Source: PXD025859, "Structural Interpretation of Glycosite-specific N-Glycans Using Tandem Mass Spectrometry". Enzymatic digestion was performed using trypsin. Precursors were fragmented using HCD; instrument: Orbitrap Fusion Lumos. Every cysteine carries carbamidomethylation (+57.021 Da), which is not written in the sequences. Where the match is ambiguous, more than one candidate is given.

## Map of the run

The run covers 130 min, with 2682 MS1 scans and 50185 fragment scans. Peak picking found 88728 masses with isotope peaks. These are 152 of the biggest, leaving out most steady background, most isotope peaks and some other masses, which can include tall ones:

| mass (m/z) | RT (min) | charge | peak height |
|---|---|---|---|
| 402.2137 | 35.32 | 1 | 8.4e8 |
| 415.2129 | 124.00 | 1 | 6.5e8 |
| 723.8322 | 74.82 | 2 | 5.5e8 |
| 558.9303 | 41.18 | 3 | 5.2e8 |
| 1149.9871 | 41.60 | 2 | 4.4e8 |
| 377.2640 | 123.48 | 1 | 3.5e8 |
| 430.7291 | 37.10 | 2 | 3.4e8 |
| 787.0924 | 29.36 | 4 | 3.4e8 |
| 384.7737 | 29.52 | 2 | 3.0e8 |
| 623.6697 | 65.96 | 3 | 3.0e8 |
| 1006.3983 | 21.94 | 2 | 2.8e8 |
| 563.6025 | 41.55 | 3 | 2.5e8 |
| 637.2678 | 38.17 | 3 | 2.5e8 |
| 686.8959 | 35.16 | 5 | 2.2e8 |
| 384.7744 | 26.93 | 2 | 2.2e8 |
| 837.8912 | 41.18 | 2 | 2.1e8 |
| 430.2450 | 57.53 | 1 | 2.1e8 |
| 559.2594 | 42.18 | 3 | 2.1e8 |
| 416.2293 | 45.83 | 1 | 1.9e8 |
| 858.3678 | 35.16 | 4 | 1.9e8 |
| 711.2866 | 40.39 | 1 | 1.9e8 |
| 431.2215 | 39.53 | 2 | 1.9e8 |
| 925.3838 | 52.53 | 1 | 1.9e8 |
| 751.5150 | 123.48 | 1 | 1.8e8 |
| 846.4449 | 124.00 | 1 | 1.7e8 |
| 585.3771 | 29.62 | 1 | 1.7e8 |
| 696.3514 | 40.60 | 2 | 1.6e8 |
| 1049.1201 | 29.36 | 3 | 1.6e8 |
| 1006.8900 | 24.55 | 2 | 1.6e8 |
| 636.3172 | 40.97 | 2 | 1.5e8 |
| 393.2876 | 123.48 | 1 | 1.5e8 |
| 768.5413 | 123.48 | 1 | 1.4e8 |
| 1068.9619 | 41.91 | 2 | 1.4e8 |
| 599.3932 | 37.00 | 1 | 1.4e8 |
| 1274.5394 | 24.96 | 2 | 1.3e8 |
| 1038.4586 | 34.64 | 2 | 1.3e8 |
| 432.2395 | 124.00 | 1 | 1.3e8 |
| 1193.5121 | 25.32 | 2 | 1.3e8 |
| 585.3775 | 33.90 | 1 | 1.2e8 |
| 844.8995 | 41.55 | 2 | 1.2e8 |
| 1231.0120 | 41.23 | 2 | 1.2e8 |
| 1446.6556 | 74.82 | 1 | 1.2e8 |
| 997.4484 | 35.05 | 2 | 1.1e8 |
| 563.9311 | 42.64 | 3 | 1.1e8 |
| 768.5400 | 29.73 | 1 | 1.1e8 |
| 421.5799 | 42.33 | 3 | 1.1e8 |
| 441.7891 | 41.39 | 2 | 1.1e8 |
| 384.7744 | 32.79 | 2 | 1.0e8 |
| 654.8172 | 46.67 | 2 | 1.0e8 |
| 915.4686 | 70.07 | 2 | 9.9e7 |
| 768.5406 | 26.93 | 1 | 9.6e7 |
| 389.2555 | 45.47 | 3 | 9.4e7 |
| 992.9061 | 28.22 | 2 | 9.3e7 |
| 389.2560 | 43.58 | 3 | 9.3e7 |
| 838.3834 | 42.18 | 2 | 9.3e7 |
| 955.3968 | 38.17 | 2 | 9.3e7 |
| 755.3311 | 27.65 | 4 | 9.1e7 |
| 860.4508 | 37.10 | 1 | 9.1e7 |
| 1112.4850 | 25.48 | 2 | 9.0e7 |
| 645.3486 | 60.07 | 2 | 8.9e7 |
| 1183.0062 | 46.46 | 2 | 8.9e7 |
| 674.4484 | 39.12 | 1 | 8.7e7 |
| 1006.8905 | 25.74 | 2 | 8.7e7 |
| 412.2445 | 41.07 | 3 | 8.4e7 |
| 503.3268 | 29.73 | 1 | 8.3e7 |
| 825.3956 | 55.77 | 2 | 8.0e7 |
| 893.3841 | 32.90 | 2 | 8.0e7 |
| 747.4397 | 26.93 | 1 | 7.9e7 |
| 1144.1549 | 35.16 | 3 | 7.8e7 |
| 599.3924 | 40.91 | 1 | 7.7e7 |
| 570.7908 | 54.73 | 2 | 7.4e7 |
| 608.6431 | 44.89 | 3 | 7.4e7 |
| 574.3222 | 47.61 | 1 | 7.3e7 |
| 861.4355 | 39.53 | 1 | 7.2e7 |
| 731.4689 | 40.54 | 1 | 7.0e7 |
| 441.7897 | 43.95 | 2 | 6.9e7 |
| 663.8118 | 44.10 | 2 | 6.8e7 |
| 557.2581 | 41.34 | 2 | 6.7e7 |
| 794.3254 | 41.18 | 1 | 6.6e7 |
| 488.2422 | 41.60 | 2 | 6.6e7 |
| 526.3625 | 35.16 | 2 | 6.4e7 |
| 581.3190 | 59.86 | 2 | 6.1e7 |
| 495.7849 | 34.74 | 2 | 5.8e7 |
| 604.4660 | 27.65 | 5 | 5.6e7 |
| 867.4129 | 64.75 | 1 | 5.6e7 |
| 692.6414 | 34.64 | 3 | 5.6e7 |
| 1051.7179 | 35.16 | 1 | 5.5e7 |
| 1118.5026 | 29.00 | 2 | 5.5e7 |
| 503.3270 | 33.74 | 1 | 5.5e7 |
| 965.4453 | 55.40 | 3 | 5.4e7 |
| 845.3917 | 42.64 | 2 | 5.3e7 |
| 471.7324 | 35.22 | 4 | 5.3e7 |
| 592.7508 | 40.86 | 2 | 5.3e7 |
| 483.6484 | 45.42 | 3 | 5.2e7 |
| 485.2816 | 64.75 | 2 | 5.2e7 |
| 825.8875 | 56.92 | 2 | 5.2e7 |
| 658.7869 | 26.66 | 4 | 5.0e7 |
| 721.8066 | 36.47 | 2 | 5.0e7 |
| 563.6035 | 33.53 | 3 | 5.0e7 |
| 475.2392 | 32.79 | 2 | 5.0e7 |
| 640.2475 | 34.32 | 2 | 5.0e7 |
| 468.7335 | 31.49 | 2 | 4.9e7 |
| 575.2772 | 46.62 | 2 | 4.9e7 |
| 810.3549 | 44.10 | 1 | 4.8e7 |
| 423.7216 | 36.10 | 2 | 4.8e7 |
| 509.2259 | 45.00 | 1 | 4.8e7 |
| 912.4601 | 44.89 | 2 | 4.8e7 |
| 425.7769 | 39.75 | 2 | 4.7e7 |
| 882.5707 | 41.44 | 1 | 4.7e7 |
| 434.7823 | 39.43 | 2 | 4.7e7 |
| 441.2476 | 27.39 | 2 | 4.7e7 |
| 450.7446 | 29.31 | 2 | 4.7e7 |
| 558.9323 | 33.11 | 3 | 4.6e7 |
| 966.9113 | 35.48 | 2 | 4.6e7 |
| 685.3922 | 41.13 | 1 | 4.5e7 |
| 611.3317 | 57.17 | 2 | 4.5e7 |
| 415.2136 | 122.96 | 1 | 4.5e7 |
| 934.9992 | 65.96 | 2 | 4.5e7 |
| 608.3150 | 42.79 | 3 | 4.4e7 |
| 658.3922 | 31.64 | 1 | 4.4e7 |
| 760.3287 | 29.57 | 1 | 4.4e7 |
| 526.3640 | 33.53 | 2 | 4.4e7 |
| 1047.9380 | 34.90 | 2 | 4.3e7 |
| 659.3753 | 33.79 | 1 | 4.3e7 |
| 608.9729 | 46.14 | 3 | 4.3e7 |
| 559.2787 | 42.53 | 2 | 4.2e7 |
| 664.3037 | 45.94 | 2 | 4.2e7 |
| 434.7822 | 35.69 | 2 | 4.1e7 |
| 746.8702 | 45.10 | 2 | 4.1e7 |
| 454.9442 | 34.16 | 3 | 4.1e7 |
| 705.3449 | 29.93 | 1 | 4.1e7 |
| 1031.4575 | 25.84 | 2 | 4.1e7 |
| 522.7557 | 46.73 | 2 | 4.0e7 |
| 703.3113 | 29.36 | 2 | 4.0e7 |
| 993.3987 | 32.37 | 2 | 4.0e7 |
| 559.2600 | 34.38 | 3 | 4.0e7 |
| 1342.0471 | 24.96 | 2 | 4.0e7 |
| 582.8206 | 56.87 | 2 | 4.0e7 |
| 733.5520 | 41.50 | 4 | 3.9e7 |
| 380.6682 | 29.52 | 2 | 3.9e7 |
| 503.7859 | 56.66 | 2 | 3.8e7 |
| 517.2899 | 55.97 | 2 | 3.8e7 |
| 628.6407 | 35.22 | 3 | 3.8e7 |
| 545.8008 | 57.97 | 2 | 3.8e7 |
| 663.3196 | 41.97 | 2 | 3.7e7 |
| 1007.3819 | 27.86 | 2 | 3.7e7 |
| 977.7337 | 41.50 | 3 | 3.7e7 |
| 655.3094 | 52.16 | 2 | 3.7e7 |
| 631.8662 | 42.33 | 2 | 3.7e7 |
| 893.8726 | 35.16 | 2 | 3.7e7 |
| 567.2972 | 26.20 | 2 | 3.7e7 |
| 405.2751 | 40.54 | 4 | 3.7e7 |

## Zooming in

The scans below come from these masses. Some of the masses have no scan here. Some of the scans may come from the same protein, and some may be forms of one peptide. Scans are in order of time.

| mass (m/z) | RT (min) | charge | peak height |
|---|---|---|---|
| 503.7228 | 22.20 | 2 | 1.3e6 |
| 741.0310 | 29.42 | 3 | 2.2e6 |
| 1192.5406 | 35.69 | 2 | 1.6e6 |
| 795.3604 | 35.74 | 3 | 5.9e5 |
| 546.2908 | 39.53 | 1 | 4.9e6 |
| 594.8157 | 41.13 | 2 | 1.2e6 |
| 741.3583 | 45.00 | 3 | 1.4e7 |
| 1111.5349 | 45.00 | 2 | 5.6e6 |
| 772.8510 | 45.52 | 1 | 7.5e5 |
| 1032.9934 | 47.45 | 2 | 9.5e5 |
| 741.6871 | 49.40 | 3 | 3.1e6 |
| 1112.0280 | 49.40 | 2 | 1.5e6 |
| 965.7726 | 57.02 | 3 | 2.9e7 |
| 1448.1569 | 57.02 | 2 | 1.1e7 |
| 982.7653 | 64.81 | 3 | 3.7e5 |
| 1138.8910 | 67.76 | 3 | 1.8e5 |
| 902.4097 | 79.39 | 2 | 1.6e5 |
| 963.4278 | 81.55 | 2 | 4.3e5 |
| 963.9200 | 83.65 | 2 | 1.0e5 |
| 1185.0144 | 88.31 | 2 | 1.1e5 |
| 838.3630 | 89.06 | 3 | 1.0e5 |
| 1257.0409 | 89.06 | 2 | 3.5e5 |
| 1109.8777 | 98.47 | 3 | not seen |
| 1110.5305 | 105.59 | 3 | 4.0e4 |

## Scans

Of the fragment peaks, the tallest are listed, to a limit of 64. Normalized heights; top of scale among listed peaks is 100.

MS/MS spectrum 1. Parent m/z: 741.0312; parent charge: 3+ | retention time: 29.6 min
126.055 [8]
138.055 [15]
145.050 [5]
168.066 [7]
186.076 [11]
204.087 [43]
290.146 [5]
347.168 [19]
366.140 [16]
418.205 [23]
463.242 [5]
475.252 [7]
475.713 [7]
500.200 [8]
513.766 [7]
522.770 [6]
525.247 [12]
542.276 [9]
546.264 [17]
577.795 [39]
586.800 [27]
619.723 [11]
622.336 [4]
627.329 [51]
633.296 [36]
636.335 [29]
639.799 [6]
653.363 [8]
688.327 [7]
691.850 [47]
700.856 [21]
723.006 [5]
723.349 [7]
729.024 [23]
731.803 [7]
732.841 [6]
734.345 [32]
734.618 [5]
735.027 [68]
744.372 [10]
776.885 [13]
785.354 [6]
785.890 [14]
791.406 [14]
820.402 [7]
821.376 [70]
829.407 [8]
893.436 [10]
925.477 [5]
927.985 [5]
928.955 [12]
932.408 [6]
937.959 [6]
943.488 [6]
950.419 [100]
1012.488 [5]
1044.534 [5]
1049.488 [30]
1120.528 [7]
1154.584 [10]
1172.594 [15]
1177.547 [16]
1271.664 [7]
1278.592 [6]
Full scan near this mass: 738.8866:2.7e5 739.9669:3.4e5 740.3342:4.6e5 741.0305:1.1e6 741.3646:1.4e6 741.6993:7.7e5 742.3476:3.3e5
Peptide call: KAEGATLSNATGAVESTSQAGDR (confidence 99%)
Labelled peaks:
290.146 y2
347.168 y3
418.205 y4
463.242 b10-H2O 2+
475.713 y9 2+
513.766 b11-H2O 2+
522.770 b11 2+
525.247 y10 2+
542.276 b12-H2O 2+
546.264 y5
577.795 b13-H2O 2+
586.800 b13 2+
627.329 b14-H2O 2+
633.296 y6
636.335 b14 2+
639.799 y13 2+
653.363 b7-H2O
691.850 b15-H2O 2+
700.856 b15 2+
734.345 y7
735.027 prec-H2O 3+
744.372 b16 2+
785.890 b17-H2O 2+
821.376 y8
829.407 b18-H2O 2+
893.436 b19-H2O 2+
925.477 b10-H2O
928.955 b20-H2O 2+
932.408 y9-H2O
937.959 b20 2+
943.488 b10
950.419 y9
1044.534 b11
1049.488 y10
1120.528 y11
1154.584 b13-H2O
1172.594 b13
1177.547 y12
1271.664 b14
1278.592 y13

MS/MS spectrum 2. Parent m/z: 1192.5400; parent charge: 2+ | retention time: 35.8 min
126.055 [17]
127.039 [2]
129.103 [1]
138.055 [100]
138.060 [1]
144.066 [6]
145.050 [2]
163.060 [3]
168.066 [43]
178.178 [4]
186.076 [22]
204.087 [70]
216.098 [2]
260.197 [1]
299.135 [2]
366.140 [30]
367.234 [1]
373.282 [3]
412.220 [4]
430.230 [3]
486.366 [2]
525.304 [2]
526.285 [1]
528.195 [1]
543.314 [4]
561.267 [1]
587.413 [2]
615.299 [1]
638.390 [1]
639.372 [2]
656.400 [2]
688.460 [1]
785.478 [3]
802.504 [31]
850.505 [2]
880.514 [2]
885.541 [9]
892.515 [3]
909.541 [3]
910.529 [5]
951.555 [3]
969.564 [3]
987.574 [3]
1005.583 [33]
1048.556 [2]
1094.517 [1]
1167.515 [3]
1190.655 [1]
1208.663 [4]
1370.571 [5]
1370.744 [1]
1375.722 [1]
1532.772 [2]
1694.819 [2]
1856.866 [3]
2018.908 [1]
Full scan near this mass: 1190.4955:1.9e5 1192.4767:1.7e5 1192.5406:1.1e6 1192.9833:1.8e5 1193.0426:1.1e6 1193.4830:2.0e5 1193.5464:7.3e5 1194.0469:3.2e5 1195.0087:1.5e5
Peptide call: N(+1581.56)TTILLK (confidence 90%)
Labelled peaks:
129.103 y1-H2O
138.055 oxonium HexNAc fragment
144.066 oxonium HexNAc fragment
168.066 oxonium HexNAc-2H2O
186.076 oxonium HexNAc-H2O
204.087 oxonium HexNAc
216.098 b2
260.197 y2
299.135 b3-H2O
366.140 oxonium HexHexNAc
373.282 y3
412.220 b4-H2O
430.230 b4
486.366 y4
525.304 b5-H2O
526.285 b5-NH3
528.195 oxonium Hex2HexNAc
543.314 b5
587.413 y5
638.390 b6-H2O
639.372 b6-NH3
656.400 b6
688.460 y6
802.504 Y0
1005.583 Y1
1208.663 Y2
1532.772 Y4
1694.819 Y5

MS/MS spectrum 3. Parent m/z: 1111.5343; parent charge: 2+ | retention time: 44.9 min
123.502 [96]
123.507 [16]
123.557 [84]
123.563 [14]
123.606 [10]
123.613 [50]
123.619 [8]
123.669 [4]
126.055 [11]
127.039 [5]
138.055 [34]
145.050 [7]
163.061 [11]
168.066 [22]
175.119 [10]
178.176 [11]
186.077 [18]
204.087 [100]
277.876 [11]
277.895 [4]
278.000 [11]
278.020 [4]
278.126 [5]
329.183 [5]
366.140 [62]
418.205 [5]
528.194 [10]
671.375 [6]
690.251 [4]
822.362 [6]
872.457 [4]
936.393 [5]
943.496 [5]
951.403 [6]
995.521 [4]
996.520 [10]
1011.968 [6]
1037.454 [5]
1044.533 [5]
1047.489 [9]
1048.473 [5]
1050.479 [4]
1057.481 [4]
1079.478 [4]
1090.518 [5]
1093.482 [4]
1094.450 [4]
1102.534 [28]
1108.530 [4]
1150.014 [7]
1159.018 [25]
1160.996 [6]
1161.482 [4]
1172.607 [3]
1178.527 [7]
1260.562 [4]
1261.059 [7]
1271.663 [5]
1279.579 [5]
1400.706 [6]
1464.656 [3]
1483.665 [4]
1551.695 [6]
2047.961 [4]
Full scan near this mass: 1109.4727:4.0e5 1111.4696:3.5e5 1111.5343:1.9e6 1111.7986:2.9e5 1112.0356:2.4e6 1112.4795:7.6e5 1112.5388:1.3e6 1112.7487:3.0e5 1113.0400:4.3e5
Against scan 1, this peptide measures about 0.98 Da heavier. Recurring here: that scan's b10, b11, b13, b14 and y4. Shifted by that mass: scan 1's y8 to 822.362, y9 to 951.403, y10 to 1050.479, y12 to 1178.527, y13 to 1279.579.
Peptide call: KAEGATLSNATGAVESTSQ(+0.98)AGDR (confidence 95%)
Labelled peaks:
175.119 y1
329.183 b3
418.205 y4
671.375 b7
822.362 y8
872.457 b9
943.496 b10
951.403 y9
1011.968 y21 2+
1044.533 b11
1047.489 y22 2+
1050.479 y10
1102.534 prec-H2O 2+
1172.607 b13
1178.527 y12
1271.663 b14
1279.579 y13
1400.706 b15
1464.656 y15
1551.695 y16
2047.961 b22

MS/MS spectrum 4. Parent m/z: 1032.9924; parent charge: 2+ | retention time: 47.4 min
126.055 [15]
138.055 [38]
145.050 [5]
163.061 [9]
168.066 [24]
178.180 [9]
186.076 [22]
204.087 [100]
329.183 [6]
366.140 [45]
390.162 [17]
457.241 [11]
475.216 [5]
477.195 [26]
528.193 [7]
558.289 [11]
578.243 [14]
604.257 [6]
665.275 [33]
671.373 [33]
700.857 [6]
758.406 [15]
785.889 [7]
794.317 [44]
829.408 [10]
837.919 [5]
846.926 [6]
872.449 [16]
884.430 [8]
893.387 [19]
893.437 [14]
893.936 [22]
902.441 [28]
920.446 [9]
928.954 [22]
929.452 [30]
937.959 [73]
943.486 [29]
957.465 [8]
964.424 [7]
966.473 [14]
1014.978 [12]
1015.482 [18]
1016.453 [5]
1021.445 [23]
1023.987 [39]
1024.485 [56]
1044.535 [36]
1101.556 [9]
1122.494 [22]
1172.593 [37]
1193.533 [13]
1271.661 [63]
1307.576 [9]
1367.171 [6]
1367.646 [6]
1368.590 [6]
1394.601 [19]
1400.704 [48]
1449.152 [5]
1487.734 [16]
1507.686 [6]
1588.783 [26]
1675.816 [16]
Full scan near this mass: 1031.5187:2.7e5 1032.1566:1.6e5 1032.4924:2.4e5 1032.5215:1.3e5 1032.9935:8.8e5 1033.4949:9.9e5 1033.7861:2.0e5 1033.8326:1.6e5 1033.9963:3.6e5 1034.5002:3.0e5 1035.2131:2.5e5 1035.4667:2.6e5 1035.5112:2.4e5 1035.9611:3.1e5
Compared with scan 1, this peptide measures about 156.10 Da lighter. Recurring here: that scan's b10, b11, b13, b14, b15 2+ and b20 2+. Moved by the same mass: scan 1's y5 to 390.162 (y4 here), y6 to 477.195 (y5 here), y7 to 578.243 (y6 here), y8 to 665.275 (y7 here), y9 to 794.317 (y8 here).
Peptide call: KAEGATLSNATGAVESTSQAGD (confidence 99%)
Labelled peaks:
329.183 b3
390.162 y4
457.241 b5
477.195 y5
558.289 b6
578.243 y6
665.275 y7
671.373 b7
700.857 b15 2+
758.406 b8
785.889 b17-H2O 2+
794.317 y8
829.408 b18-H2O 2+
872.449 b9
893.387 y9
893.437 b19-H2O 2+
893.936 b19-NH3 2+
902.441 b19 2+
928.954 b20-H2O 2+
929.452 b20-NH3 2+
937.959 b20 2+
943.486 b10
957.465 b21-H2O 2+
964.424 y10
966.473 b21 2+
1021.445 y11
1023.987 prec-H2O 2+
1024.485 prec-NH3 2+
1044.535 b11
1101.556 b12
1122.494 y12
1172.593 b13
1193.533 y13
1271.661 b14
1307.576 y14
1394.601 y15
1400.704 b15
1487.734 b16
1507.686 y16
1588.783 b17
1675.816 b18

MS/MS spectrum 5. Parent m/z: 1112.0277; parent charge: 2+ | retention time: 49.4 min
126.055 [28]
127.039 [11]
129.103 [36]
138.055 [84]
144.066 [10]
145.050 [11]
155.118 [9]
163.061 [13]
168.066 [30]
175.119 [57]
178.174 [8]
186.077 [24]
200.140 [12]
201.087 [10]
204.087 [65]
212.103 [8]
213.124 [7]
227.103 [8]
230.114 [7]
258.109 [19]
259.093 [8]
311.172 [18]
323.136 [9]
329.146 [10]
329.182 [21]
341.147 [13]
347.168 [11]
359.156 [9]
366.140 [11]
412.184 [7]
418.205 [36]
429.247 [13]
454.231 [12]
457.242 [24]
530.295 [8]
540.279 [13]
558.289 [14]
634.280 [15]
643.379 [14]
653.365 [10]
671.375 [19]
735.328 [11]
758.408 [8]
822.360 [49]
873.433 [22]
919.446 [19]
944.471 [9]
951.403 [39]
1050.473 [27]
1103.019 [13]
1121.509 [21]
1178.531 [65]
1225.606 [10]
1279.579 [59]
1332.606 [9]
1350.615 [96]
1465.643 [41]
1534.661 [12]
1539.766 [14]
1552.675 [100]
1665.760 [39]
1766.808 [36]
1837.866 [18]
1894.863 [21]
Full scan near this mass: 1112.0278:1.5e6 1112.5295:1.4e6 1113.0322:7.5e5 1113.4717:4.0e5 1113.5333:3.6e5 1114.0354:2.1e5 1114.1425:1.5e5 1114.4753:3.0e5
Against scan 3, this peptide measures about 0.99 Da heavier. Recurring here: that scan's b7, y1, y4, y8, y9, y10, y12 and y13. Moved by the same mass: that scan's b9 to 873.433, b10 to 944.471, y15 to 1465.643, y16 to 1552.675.
Peptide call: KAEGATLSN(+0.98)ATGAVESTSQ(+0.98)AGDR (confidence 99%)
Labelled peaks:
175.119 y1
200.140 b2
201.087 int. AE
212.103 int. GAT-H2O
230.114 int. GAT
258.109 int. AEG
311.172 b3-H2O
329.146 int. AEGA
329.182 b3
347.168 y3
359.156 int. EGAT
418.205 y4
429.247 a5
457.242 b5
530.295 a6
540.279 b6-H2O
558.289 b6
634.280 y6
643.379 a7
653.365 b7-H2O
671.375 b7
735.328 y7
758.408 b8
822.360 y8
873.433 b9
944.471 b10
951.403 y9
1050.473 y10
1103.019 prec-H2O 2+
1121.509 y11
1178.531 y12
1279.579 y13
1332.606 y14-H2O
1350.615 y14
1465.643 y15
1534.661 y16-H2O
1552.675 y16
1665.760 y17
1766.808 y18
1894.863 y20

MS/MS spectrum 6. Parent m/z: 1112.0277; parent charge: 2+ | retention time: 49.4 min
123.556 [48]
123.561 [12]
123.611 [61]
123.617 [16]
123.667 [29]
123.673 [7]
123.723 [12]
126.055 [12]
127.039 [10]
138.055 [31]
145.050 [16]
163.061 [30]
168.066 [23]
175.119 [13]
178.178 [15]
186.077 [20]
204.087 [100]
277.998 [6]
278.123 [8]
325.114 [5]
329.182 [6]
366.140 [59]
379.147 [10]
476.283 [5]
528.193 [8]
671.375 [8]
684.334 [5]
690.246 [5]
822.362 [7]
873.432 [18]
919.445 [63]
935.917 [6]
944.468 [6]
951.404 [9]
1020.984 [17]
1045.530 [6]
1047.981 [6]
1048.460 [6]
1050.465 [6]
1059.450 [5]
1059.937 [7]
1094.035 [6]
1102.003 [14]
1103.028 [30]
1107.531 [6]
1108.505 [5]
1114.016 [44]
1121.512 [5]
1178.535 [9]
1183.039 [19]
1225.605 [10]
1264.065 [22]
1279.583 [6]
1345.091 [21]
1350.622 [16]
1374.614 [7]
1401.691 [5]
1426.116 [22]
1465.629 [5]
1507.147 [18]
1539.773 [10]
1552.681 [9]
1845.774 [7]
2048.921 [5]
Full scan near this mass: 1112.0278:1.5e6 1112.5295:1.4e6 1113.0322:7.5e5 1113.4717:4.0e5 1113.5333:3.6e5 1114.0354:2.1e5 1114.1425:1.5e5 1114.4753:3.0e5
The same precursor as scan 5 and at about the same time. Recurring here: that scan's y9, y10, y11, y12, y13, y14, y15 and y16.
Peptide call: KAEGATLSN(+0.98)ATGAVESTSQ(+0.98)AGDR (confidence 99%)
Labelled peaks:
175.119 y1
329.182 b3
671.375 b7
822.362 y8
873.432 b9
944.468 b10
951.404 y9
1045.530 b11
1047.981 y22 2+
1050.465 y10
1103.028 prec-H2O 2+
1121.512 y11
1178.535 y12
1279.583 y13
1350.622 y14
1401.691 b15
1465.629 y15
1552.681 y16
2048.921 b22

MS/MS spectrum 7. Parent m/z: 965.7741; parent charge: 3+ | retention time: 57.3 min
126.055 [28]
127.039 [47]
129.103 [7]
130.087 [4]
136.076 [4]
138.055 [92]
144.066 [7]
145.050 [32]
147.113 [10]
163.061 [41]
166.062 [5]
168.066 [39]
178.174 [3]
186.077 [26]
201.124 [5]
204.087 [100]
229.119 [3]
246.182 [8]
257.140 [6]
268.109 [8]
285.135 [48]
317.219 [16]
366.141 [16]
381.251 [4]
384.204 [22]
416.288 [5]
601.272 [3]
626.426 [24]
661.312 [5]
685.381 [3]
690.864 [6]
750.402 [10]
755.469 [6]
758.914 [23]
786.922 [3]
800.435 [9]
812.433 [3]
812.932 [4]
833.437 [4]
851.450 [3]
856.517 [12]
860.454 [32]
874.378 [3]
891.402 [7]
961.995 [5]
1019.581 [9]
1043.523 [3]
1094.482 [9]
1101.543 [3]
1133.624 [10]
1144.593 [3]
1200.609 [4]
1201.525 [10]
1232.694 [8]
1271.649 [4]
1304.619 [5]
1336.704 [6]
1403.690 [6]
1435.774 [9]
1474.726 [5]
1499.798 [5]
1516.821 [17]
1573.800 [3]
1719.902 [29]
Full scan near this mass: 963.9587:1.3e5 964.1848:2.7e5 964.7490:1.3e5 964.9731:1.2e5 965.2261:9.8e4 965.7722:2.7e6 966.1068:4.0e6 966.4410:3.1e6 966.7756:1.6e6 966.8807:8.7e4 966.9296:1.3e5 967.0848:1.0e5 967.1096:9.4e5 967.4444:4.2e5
Peptide call: NYM(+15.99)SNPSYNYEIVN(+0.98)RASLACGPMVK (confidence 30%); or none of these (confidence 70%)
Labelled peaks:
129.103 y1-H2O
130.087 y1-NH3
136.076 imm(Y)
147.113 y1
246.182 y2
750.402 y14-NH3 2+
758.914 y14 2+
961.995 y17 2+
1043.523 y18 2+
1094.482 b19-NH3 2+
1304.619 y12
1403.690 y13
1499.798 y14-NH3
1516.821 y14

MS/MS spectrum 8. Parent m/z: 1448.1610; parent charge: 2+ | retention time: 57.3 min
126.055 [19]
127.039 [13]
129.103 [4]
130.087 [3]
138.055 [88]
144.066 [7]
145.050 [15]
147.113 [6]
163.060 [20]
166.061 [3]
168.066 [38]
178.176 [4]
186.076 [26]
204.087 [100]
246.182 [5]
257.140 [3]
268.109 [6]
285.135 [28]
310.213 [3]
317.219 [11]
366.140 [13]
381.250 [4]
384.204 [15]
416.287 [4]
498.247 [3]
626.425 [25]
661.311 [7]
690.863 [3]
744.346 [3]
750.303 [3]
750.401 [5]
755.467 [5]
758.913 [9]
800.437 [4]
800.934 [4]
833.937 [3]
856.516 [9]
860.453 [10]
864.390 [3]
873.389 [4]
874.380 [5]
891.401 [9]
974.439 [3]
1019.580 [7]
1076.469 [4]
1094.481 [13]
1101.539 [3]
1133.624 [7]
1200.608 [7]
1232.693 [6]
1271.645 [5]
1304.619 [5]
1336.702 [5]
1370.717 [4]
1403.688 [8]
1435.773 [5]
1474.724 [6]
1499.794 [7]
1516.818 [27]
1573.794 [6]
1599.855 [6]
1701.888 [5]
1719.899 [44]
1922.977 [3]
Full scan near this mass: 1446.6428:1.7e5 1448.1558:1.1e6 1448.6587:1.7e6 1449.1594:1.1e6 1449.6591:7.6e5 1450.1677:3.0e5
Peptide call: NYM(+15.99)SNPSYNYEIVN(+0.98)RASLACGPMVK (confidence 30%); or none of these (confidence 70%)
Labelled peaks:
129.103 y1-H2O
130.087 y1-NH3
147.113 y1
246.182 y2
750.401 y14-NH3 2+
758.913 y14 2+
1094.481 b19-NH3 2+
1304.619 y12
1403.688 y13
1499.794 y14-NH3
1516.818 y14
1922.977 y17

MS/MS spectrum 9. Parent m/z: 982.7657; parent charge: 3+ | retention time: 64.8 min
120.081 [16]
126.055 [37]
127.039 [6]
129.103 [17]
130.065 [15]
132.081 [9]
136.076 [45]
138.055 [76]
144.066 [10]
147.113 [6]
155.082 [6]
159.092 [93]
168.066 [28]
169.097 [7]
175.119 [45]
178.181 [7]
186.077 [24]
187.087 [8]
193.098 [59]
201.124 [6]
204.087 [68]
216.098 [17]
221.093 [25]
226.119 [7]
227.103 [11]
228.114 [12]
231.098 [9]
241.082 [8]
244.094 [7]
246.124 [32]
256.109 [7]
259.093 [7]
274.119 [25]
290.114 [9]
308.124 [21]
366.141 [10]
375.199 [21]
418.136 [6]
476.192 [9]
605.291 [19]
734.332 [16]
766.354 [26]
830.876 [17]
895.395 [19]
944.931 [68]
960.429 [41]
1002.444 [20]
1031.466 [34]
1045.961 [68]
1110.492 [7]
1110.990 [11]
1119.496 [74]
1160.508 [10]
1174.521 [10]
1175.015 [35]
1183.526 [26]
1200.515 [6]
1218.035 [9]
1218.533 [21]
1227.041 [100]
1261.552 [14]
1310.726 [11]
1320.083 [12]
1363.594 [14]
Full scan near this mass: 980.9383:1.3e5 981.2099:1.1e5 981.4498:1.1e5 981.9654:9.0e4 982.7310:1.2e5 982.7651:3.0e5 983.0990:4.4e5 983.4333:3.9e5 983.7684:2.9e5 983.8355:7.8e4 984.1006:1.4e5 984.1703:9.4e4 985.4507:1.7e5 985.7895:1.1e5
Peptide call: GYSWSQFSDVEENRTEAPEETEAER (confidence 99%)
Labelled peaks:
120.081 imm(F)
136.076 imm(Y)
159.092 imm(W)
169.097 int. AP
175.119 y1
193.098 a2
216.098 int. SQ
221.093 b2
227.103 int. PE
231.098 int. TE
241.082 int. EE-H2O
244.094 int. EN
246.124 int. SW-CO
256.109 int. SW-H2O
259.093 int. EE
274.119 int. SW
290.114 b3-H2O
308.124 b3
375.199 y3
476.192 b4-H2O
605.291 y5
734.332 y6
766.354 y13 2+
830.876 y14 2+
895.395 y15 2+
944.931 y16 2+
960.429 y8
1002.444 y17 2+
1031.466 y9
1045.961 y18 2+
1110.492 y19-H2O 2+
1110.990 y19-NH3 2+
1119.496 y19 2+
1160.508 y10
1174.521 y20-H2O 2+
1175.015 y20-NH3 2+
1183.526 y20 2+
1218.035 y21-H2O 2+
1218.533 y21-NH3 2+
1227.041 y21 2+
1261.552 y11
1320.083 y22 2+
1363.594 y23 2+

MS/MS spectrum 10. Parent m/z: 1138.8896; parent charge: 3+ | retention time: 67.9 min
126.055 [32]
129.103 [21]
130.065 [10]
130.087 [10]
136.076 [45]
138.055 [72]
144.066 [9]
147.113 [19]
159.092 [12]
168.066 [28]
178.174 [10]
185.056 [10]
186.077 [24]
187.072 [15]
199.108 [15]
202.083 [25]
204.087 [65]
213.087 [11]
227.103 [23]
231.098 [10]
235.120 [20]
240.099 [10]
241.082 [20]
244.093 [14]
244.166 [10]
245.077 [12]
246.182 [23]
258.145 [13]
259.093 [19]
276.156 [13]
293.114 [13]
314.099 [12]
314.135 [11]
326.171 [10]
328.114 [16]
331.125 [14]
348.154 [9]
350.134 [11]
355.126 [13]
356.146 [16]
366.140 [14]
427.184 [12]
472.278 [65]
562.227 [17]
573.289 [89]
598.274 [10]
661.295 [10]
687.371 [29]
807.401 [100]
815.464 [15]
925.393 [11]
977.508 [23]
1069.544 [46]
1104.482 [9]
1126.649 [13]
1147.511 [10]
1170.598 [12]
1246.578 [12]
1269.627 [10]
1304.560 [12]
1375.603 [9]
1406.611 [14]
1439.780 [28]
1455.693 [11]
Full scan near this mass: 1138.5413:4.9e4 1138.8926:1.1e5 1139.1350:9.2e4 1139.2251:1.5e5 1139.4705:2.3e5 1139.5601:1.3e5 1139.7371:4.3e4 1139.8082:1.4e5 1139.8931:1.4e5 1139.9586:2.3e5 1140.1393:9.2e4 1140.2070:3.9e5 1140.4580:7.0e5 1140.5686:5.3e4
Peptide call: AFQ(+0.98)FVETHGEVCPANWTPESPTIKPSPTASK (confidence 85%); or none of these (confidence 15%)
Labelled peaks:
129.103 y1-H2O
130.087 y1-NH3
147.113 y1
159.092 imm(W)
314.135 int. PES
348.154 b3
573.289 y6-NH3
687.371 y7
815.464 y8
1126.649 y11
1147.511 b10
1246.578 b11
1406.611 b12
1439.780 y14

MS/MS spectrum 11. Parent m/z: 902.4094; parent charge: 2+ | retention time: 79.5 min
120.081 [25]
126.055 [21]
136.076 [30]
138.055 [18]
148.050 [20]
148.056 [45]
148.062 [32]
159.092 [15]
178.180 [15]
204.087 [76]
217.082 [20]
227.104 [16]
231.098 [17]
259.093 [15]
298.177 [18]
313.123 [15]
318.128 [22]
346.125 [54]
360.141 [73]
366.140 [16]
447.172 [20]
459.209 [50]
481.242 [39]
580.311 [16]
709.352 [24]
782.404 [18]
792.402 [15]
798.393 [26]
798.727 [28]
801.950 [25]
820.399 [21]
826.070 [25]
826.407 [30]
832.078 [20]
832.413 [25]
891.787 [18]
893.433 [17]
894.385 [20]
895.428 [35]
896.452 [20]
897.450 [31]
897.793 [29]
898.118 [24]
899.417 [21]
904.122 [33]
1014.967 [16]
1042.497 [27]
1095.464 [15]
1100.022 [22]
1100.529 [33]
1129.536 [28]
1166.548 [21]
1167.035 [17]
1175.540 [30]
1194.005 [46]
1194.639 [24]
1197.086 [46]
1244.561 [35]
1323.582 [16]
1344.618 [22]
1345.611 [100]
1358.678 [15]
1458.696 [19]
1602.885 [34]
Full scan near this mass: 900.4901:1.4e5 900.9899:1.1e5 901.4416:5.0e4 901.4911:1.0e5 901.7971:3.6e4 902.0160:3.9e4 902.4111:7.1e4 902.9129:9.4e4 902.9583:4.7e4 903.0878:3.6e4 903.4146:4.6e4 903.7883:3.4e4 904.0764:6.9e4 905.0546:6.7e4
Peptide call: SEEITDSFWEVGNYK (confidence 99%)
Labelled peaks:
120.081 imm(F)
136.076 imm(Y)
159.092 imm(W)
217.082 b2
318.128 a3
346.125 b3
459.209 b4
481.242 y4
580.311 y5
709.352 y6
895.428 y7
1042.497 y8
1095.464 b9
1129.536 y9
1244.561 y10
1323.582 b11
1345.611 y11
1458.696 y12

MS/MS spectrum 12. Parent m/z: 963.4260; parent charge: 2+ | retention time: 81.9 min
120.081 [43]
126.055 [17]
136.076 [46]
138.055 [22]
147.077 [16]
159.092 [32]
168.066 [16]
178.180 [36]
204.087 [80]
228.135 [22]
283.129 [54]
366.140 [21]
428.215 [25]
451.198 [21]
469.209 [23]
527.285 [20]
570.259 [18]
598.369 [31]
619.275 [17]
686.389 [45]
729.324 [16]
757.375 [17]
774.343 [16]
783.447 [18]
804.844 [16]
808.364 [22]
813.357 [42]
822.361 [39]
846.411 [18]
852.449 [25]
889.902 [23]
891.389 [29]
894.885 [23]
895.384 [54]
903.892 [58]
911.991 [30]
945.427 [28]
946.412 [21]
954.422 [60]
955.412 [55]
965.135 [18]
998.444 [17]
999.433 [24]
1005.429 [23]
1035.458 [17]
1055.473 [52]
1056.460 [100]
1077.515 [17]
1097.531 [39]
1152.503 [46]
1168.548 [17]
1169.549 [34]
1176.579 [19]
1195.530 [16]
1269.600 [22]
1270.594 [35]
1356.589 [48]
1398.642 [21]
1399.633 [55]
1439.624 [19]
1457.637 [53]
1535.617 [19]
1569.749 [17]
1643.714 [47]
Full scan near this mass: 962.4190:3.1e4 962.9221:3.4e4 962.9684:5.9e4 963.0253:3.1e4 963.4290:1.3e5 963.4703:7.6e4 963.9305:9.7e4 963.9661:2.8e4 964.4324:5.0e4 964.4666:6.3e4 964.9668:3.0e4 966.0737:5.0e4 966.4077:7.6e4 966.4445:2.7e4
Peptide call: TKEEMSNANFGFTWYT (confidence 99%)
Labelled peaks:
120.081 imm(F)
136.076 imm(Y)
159.092 imm(W)
283.129 y2
451.198 y3-H2O
469.209 y3
570.259 y4
619.275 b5
729.324 b13 2+
774.343 y6
813.357 b14-H2O 2+
822.361 b14 2+
891.389 b8
894.885 b15-H2O 2+
895.384 b15-NH3 2+
903.892 b15 2+
954.422 prec-H2O 2+
1005.429 b9
1035.458 y8
1152.503 b10
1356.589 b12
1439.624 b13-H2O
1457.637 b13
1643.714 b14

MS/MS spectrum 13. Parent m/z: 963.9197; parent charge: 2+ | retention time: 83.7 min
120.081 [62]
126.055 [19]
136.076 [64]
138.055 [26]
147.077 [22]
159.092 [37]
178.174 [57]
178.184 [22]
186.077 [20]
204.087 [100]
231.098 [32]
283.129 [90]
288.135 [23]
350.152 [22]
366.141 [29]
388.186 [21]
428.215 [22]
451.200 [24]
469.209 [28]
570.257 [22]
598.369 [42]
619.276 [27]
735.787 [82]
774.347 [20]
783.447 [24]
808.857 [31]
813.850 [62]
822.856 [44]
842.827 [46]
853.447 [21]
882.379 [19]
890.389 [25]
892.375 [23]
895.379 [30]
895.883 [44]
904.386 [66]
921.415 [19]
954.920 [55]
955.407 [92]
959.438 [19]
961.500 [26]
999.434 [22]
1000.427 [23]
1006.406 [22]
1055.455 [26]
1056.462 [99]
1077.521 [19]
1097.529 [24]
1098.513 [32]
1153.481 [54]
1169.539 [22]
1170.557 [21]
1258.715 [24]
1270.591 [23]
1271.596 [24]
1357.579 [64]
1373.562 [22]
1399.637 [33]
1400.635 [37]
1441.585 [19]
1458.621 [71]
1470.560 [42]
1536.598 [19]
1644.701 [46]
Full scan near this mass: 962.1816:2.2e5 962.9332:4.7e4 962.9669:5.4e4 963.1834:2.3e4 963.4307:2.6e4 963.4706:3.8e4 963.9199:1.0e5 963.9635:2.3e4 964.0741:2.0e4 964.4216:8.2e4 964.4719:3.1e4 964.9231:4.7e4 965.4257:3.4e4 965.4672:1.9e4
Against scan 12, this peptide measures about 0.99 Da heavier. The peaks in common include that scan's b5, y2, y3, y4 and y6. Shifted by that mass: that scan's b8 to 892.375, b10 to 1153.481, b12 to 1357.579, b13 to 1458.621, b14 to 1644.701.
Peptide call: TKEEMSN(+0.98)ANFGFTWYT (confidence 85%); or TKEEMSNAN(+0.98)FGFTWYT (confidence 5%)
Labelled peaks, assuming the first:
120.081 imm(F)
136.076 imm(Y)
159.092 imm(W)
283.129 y2
288.135 int. TW
350.152 int. WY
451.200 y3-H2O
469.209 y3
570.257 y4
619.276 b5
774.347 y6
813.850 b14-H2O 2+
822.856 b14 2+
892.375 b8
895.379 b15-H2O 2+
895.883 b15-H2O 2+ M+1
904.386 b15 2+
921.415 y7
955.407 prec-NH3 2+
1153.481 b10
1357.579 b12
1441.585 b13-NH3
1458.621 b13
1644.701 b14

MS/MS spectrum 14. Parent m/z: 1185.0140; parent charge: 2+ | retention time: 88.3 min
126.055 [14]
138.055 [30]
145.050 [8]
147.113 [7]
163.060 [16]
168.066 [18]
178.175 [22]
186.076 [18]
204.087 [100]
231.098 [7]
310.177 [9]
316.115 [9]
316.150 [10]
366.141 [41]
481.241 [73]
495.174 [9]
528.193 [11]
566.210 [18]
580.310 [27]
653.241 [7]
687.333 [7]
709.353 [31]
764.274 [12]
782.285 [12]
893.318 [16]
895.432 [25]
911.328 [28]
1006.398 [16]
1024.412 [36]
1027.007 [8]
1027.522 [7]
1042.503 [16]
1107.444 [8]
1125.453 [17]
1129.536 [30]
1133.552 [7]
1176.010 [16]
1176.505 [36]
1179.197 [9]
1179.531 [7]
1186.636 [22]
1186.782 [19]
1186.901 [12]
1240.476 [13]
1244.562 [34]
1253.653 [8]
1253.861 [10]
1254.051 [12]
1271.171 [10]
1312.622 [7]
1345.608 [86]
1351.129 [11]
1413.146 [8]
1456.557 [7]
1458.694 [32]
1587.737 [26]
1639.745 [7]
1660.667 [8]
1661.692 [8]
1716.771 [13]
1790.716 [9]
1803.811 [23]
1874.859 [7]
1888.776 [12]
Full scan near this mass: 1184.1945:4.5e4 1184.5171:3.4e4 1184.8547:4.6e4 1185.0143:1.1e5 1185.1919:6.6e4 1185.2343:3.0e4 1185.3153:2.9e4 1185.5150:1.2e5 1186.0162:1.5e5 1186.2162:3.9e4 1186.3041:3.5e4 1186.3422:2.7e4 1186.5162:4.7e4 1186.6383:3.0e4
Relative to scan 11, this peptide measures about 565.21 Da heavier. The peaks in common include that scan's y5, y6, y7, y8, y9, y10, y11 and y12. Moved by the same mass: scan 11's b2 to 782.285 (b7 here), b3 to 911.328 (b8 here), b4 to 1024.412 (b9 here), b9 to 1660.667 (b14 here), b11 to 1888.776 (b16 here).
Peptide call: SYDEASEEITDSFWEVGNYK (confidence 99%)
Labelled peaks:
147.113 y1
310.177 y2
316.115 int. DEA
481.241 y4
495.174 b4
566.210 b5
580.310 y5
653.241 b6
709.353 y6
764.274 b7-H2O
782.285 b7
893.318 b8-H2O
895.432 y7
911.328 b8
1006.398 b9-H2O
1024.412 b9
1042.503 y8
1107.444 b10-H2O
1125.453 b10
1129.536 y9
1176.010 prec-H2O 2+
1176.505 prec-NH3 2+
1240.476 b11
1244.562 y10
1345.608 y11
1458.694 y12
1587.737 y13
1660.667 b14
1716.771 y14
1803.811 y15
1874.859 y16
1888.776 b16

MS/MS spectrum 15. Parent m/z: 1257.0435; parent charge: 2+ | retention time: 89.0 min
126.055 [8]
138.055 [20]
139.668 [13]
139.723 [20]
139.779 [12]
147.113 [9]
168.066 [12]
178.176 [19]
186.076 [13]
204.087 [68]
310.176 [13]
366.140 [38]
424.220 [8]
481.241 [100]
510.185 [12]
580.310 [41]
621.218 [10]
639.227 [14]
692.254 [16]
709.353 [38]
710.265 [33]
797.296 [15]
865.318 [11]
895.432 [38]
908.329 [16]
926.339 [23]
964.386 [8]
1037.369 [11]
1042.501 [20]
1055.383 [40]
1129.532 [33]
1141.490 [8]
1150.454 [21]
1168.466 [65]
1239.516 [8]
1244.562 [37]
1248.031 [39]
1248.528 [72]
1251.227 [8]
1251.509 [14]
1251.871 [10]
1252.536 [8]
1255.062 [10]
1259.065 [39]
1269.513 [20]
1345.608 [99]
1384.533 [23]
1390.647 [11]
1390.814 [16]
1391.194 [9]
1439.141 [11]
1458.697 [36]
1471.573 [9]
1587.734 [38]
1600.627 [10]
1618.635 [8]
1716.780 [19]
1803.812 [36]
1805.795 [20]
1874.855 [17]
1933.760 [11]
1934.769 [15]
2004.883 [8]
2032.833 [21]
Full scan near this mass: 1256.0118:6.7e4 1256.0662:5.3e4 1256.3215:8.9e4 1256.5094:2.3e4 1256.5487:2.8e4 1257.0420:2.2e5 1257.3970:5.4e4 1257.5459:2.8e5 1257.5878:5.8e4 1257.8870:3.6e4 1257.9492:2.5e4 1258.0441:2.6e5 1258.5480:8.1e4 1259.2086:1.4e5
Against scan 14, this peptide measures about 144.06 Da heavier. Shared peaks include scan 14's y9, y10, y11, y12, y13, y14, y15 and y16. Shifted by that mass: that scan's b4 to 639.227 (b6 here), b5 to 710.265 (b7 here), b6 to 797.296 (b8 here), b7 to 926.339 (b9 here), b8 to 1055.383 (b10 here).
Peptide call: SGSYDEASEEITDSFWEVGNYK (confidence 99%)
Labelled peaks:
147.113 y1
310.176 y2
424.220 y3
481.241 y4
510.185 b5
580.310 y5
621.218 b6-H2O
639.227 b6
692.254 b7-H2O
709.353 y6
710.265 b7
797.296 b8
895.432 y7
908.329 b9-H2O
926.339 b9
1037.369 b10-H2O
1042.501 y8
1055.383 b10
1129.532 y9
1141.490 y19 2+
1150.454 b11-H2O
1168.466 b11
1244.562 y10
1248.031 prec-H2O 2+
1248.528 prec-NH3 2+
1251.509 b12-H2O
1269.513 b12
1345.608 y11
1384.533 b13
1458.697 y12
1471.573 b14
1587.734 y13
1600.627 b15-H2O
1618.635 b15
1716.780 y14
1803.812 y15
1874.855 y16
1933.760 b17
1934.769 b17 M+1
2032.833 b18

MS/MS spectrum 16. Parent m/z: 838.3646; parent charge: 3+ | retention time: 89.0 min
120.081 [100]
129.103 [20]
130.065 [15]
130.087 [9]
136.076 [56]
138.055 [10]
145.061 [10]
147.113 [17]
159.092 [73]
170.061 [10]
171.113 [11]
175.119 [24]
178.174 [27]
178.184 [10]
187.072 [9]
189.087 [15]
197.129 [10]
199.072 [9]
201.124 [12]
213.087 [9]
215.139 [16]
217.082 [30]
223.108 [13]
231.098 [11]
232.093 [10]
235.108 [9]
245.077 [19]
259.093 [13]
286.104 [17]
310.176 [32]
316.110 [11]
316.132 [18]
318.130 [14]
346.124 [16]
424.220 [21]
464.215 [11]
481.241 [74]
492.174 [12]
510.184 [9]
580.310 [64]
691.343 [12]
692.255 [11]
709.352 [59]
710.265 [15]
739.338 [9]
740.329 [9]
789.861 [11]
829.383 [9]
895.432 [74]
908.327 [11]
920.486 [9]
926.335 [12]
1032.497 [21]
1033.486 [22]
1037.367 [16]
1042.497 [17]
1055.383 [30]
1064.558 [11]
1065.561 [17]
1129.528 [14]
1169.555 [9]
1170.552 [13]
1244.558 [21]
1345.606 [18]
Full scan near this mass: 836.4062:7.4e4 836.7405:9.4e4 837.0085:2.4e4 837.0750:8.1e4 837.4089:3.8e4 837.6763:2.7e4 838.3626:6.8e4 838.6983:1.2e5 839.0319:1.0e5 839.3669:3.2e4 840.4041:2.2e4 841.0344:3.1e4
Same neutral mass as scan 15, in a different charge state and at about the same time. Recurring here: that scan's y4, y5, y6, y7, y8, y9, y10 and y11.
Peptide call: SGSYDEASEEITDSFWEVGNYK (confidence 99%)
Labelled peaks:
120.081 imm(F)
129.103 y1-H2O
130.087 y1-NH3
136.076 imm(Y)
145.061 b2
147.113 y1
159.092 imm(W)
189.087 int. SE-CO
197.129 int. IT-H2O
199.072 int. SE-H2O
215.139 int. IT
217.082 int. SE
231.098 int. EE-CO
232.093 b3
235.108 int. SF
245.077 int. DE
259.093 int. EE
310.176 y2
316.132 int. WE
346.124 int. SEE
424.220 y3
464.215 y4-NH3
481.241 y4
492.174 b5-H2O
510.184 b5
580.310 y5
691.343 y6-H2O
692.255 b7-H2O
709.352 y6
710.265 b7
895.432 y7
908.327 b9-H2O
926.335 b9
1037.367 b10-H2O
1042.497 y8
1055.383 b10
1129.528 y9
1244.558 y10
1345.606 y11

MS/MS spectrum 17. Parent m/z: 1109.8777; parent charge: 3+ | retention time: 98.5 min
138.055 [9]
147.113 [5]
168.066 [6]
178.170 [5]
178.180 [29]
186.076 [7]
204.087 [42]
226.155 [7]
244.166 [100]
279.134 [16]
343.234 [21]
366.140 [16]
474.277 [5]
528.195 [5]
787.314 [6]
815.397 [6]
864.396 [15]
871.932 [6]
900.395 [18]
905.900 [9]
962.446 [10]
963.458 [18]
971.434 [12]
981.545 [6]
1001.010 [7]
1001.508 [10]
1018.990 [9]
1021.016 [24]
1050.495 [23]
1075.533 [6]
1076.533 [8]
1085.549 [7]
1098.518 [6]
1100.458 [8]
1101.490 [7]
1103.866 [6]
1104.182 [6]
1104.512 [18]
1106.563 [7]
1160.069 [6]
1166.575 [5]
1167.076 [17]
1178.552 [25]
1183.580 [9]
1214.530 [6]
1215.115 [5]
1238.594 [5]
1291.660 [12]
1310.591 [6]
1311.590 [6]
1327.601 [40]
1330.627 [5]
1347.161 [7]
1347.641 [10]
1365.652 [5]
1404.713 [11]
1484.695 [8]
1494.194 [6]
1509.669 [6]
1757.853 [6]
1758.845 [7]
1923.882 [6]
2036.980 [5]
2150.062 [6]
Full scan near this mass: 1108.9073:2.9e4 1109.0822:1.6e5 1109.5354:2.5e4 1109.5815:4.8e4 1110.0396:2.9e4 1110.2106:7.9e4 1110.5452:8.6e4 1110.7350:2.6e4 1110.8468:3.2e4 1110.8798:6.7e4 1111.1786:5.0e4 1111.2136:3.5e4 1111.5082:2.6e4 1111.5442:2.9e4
Peptide call: GEAVDEGEIAENLPEQEILIQSVCETMVPK (confidence 99%)
Labelled peaks:
147.113 y1
226.155 y2-H2O
244.166 y2
343.234 y3
474.277 y4
787.314 b8
864.396 y7
900.395 b9
963.458 y8
971.434 b10
1001.010 y17 2+
1001.508 y17 2+ M+1
1050.495 y9
1100.458 b11
1103.866 prec-H2O 3+
1104.182 prec-NH3 3+
1104.512 prec-NH3 3+ M+1
1178.552 y10
1214.530 b12
1291.660 y11
1310.591 b13-NH3
1311.590 b13-NH3 M+1
1327.601 b13
1404.713 y12
1757.853 y15-NH3
1758.845 y15-NH3 M+1
1923.882 b18
2036.980 b19
2150.062 b20

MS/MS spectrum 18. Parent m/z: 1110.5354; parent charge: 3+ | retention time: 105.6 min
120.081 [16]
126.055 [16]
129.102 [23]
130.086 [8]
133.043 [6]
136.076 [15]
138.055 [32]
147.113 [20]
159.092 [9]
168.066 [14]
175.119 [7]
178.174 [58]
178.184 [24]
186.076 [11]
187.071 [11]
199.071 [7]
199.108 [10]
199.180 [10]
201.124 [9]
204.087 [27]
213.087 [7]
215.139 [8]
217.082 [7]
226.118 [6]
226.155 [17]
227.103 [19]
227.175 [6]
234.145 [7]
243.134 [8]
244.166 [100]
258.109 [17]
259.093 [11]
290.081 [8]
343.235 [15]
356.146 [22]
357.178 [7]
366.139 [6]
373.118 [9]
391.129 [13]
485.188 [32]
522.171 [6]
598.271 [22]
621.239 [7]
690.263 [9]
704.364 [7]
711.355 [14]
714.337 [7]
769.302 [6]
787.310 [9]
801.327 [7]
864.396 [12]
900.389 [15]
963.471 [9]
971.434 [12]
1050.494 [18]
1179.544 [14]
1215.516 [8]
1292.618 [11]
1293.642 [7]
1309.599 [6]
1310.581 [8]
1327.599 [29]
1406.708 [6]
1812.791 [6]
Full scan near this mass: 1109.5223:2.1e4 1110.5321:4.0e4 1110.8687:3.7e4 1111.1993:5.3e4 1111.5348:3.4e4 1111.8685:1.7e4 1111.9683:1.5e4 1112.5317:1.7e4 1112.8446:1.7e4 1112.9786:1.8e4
Peptide call: GEAVDEGEIAENLPEQEILIQ(+0.98)SVCETMVPK via the M+1 peak (confidence 80%); or GEAVDEGEIAENLPEQ(+0.98)EILIQ(+0.98)SVCETMVPK (confidence 5%)
Labelled peaks, assuming the first:
129.102 y1-H2O
130.086 y1-NH3
133.043 imm(C(cam))
147.113 y1
187.071 b2
226.155 y2-H2O
244.166 y2
258.109 b3
343.235 y3
357.178 b4
373.118 int. CET-H2O
391.129 int. CET
522.171 int. CETM
704.364 y6
769.302 b8-H2O
787.310 b8
864.396 y7
900.389 b9
963.471 y8
971.434 b10
1050.494 y9
1179.544 y10
1292.618 y11
1309.599 b13-H2O
1310.581 b13-NH3
1327.599 b13

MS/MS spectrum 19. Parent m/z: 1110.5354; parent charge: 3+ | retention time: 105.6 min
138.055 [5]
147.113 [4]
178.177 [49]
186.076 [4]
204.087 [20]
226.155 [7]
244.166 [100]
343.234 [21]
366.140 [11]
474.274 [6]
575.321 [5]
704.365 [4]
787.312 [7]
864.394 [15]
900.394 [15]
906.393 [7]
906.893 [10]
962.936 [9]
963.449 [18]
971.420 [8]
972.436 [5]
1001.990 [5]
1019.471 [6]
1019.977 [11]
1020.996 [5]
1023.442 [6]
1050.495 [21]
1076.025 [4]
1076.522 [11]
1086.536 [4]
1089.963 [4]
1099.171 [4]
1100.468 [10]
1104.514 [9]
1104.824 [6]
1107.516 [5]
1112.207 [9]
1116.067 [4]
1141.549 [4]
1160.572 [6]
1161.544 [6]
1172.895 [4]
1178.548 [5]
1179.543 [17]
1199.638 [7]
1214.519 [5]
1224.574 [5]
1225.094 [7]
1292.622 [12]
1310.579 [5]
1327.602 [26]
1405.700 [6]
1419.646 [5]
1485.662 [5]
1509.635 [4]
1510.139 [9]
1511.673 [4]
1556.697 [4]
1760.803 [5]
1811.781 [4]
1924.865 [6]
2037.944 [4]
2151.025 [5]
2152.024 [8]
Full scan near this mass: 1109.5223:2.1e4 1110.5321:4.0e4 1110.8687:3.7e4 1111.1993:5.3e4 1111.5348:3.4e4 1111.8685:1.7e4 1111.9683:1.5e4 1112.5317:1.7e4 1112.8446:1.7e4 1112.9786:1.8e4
Against scan 17, this peptide measures about 1.97 Da heavier. The peaks in common include scan 17's b12, b13, y1, y2, y3, y4, y7 and y9. Moved by the same mass, divided by the ion's charge: scan 17's y17 2+ to 1001.990.
Peptide call: GEAVDEGEIAENLPEQ(+0.98)EILIQ(+0.98)SVCETMVPK (confidence 90%)
Labelled peaks:
147.113 y1
226.155 y2-H2O
244.166 y2
343.234 y3
474.274 y4
575.321 y5
704.365 y6
787.312 b8
864.394 y7
900.394 b9
1001.990 y17 2+
1050.495 y9
1100.468 b11
1104.514 prec-H2O 3+
1179.543 y10
1214.519 b12
1292.622 y11
1310.579 b13-NH3
1327.602 b13
1405.700 y12
1811.781 b17
1924.865 b18
2037.944 b19
2151.025 b20
2152.024 b20 M+1

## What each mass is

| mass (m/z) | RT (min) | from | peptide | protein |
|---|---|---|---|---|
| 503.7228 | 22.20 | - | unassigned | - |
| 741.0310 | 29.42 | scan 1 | KAEGATLSNATGAVESTSQAGDR | Pacsin1 |
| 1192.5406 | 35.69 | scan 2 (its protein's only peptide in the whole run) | N(+1581.56)TTILLK | Tmem87a (rests on one peptide) |
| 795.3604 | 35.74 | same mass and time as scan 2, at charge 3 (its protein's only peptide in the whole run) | N(+1581.56)TTILLK | Tmem87a (rests on one peptide) |
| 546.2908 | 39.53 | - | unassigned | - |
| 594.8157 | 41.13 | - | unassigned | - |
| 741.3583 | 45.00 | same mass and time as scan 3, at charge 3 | KAEGATLSNATGAVESTSQ(+0.98)AGDR | Pacsin1 |
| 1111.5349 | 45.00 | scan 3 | KAEGATLSNATGAVESTSQ(+0.98)AGDR | Pacsin1 |
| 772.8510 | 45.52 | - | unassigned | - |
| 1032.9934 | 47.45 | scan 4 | KAEGATLSNATGAVESTSQAGD | Pacsin1 |
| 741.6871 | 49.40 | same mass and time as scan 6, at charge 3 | KAEGATLSN(+0.98)ATGAVESTSQ(+0.98)AGDR | Pacsin1 |
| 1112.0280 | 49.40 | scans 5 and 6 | KAEGATLSN(+0.98)ATGAVESTSQ(+0.98)AGDR | Pacsin1 |
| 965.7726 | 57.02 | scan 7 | NYM(+15.99)SNPSYNYEIVN(+0.98)RASLACGPMVK (only a guess) | Dync1h1, if the peptide is right |
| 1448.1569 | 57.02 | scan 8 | NYM(+15.99)SNPSYNYEIVN(+0.98)RASLACGPMVK (only a guess) | Dync1h1, if the peptide is right |
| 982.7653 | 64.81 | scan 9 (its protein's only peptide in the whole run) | GYSWSQFSDVEENRTEAPEETEAER | Bcl2l1 (rests on one peptide) |
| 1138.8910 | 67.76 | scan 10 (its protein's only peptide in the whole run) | AFQ(+0.98)FVETHGEVCPANWTPESPTIKPSPTASK | Prdx3 (rests on one peptide) |
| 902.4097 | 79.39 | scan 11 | SEEITDSFWEVGNYK | Pacsin1 |
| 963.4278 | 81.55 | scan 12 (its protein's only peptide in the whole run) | TKEEMSNANFGFTWYT | Ndufa13 (rests on one peptide) |
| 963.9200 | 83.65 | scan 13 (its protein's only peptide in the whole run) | TKEEMSN(+0.98)ANFGFTWYT (site uncertain) | Ndufa13 (rests on one peptide) |
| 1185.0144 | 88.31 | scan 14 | SYDEASEEITDSFWEVGNYK | Pacsin1 |
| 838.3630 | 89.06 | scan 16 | SGSYDEASEEITDSFWEVGNYK | Pacsin1 |
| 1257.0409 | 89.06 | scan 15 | SGSYDEASEEITDSFWEVGNYK | Pacsin1 |
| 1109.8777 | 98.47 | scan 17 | GEAVDEGEIAENLPEQEILIQSVCETMVPK | Dync1h1 |
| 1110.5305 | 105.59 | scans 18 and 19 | GEAVDEGEIAENLPEQ(+0.98)EILIQ(+0.98)SVCETMVPK | Dync1h1 |

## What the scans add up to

- Scans 1, 3, 4, 5, 6, 11, 14, 15 and 16: 5 peptides of Protein kinase C and casein kinase substrate in neurons protein 1 (Pacsin1, Q61644). These scans cover residues 2-23 and 319-341 of its 441 residues.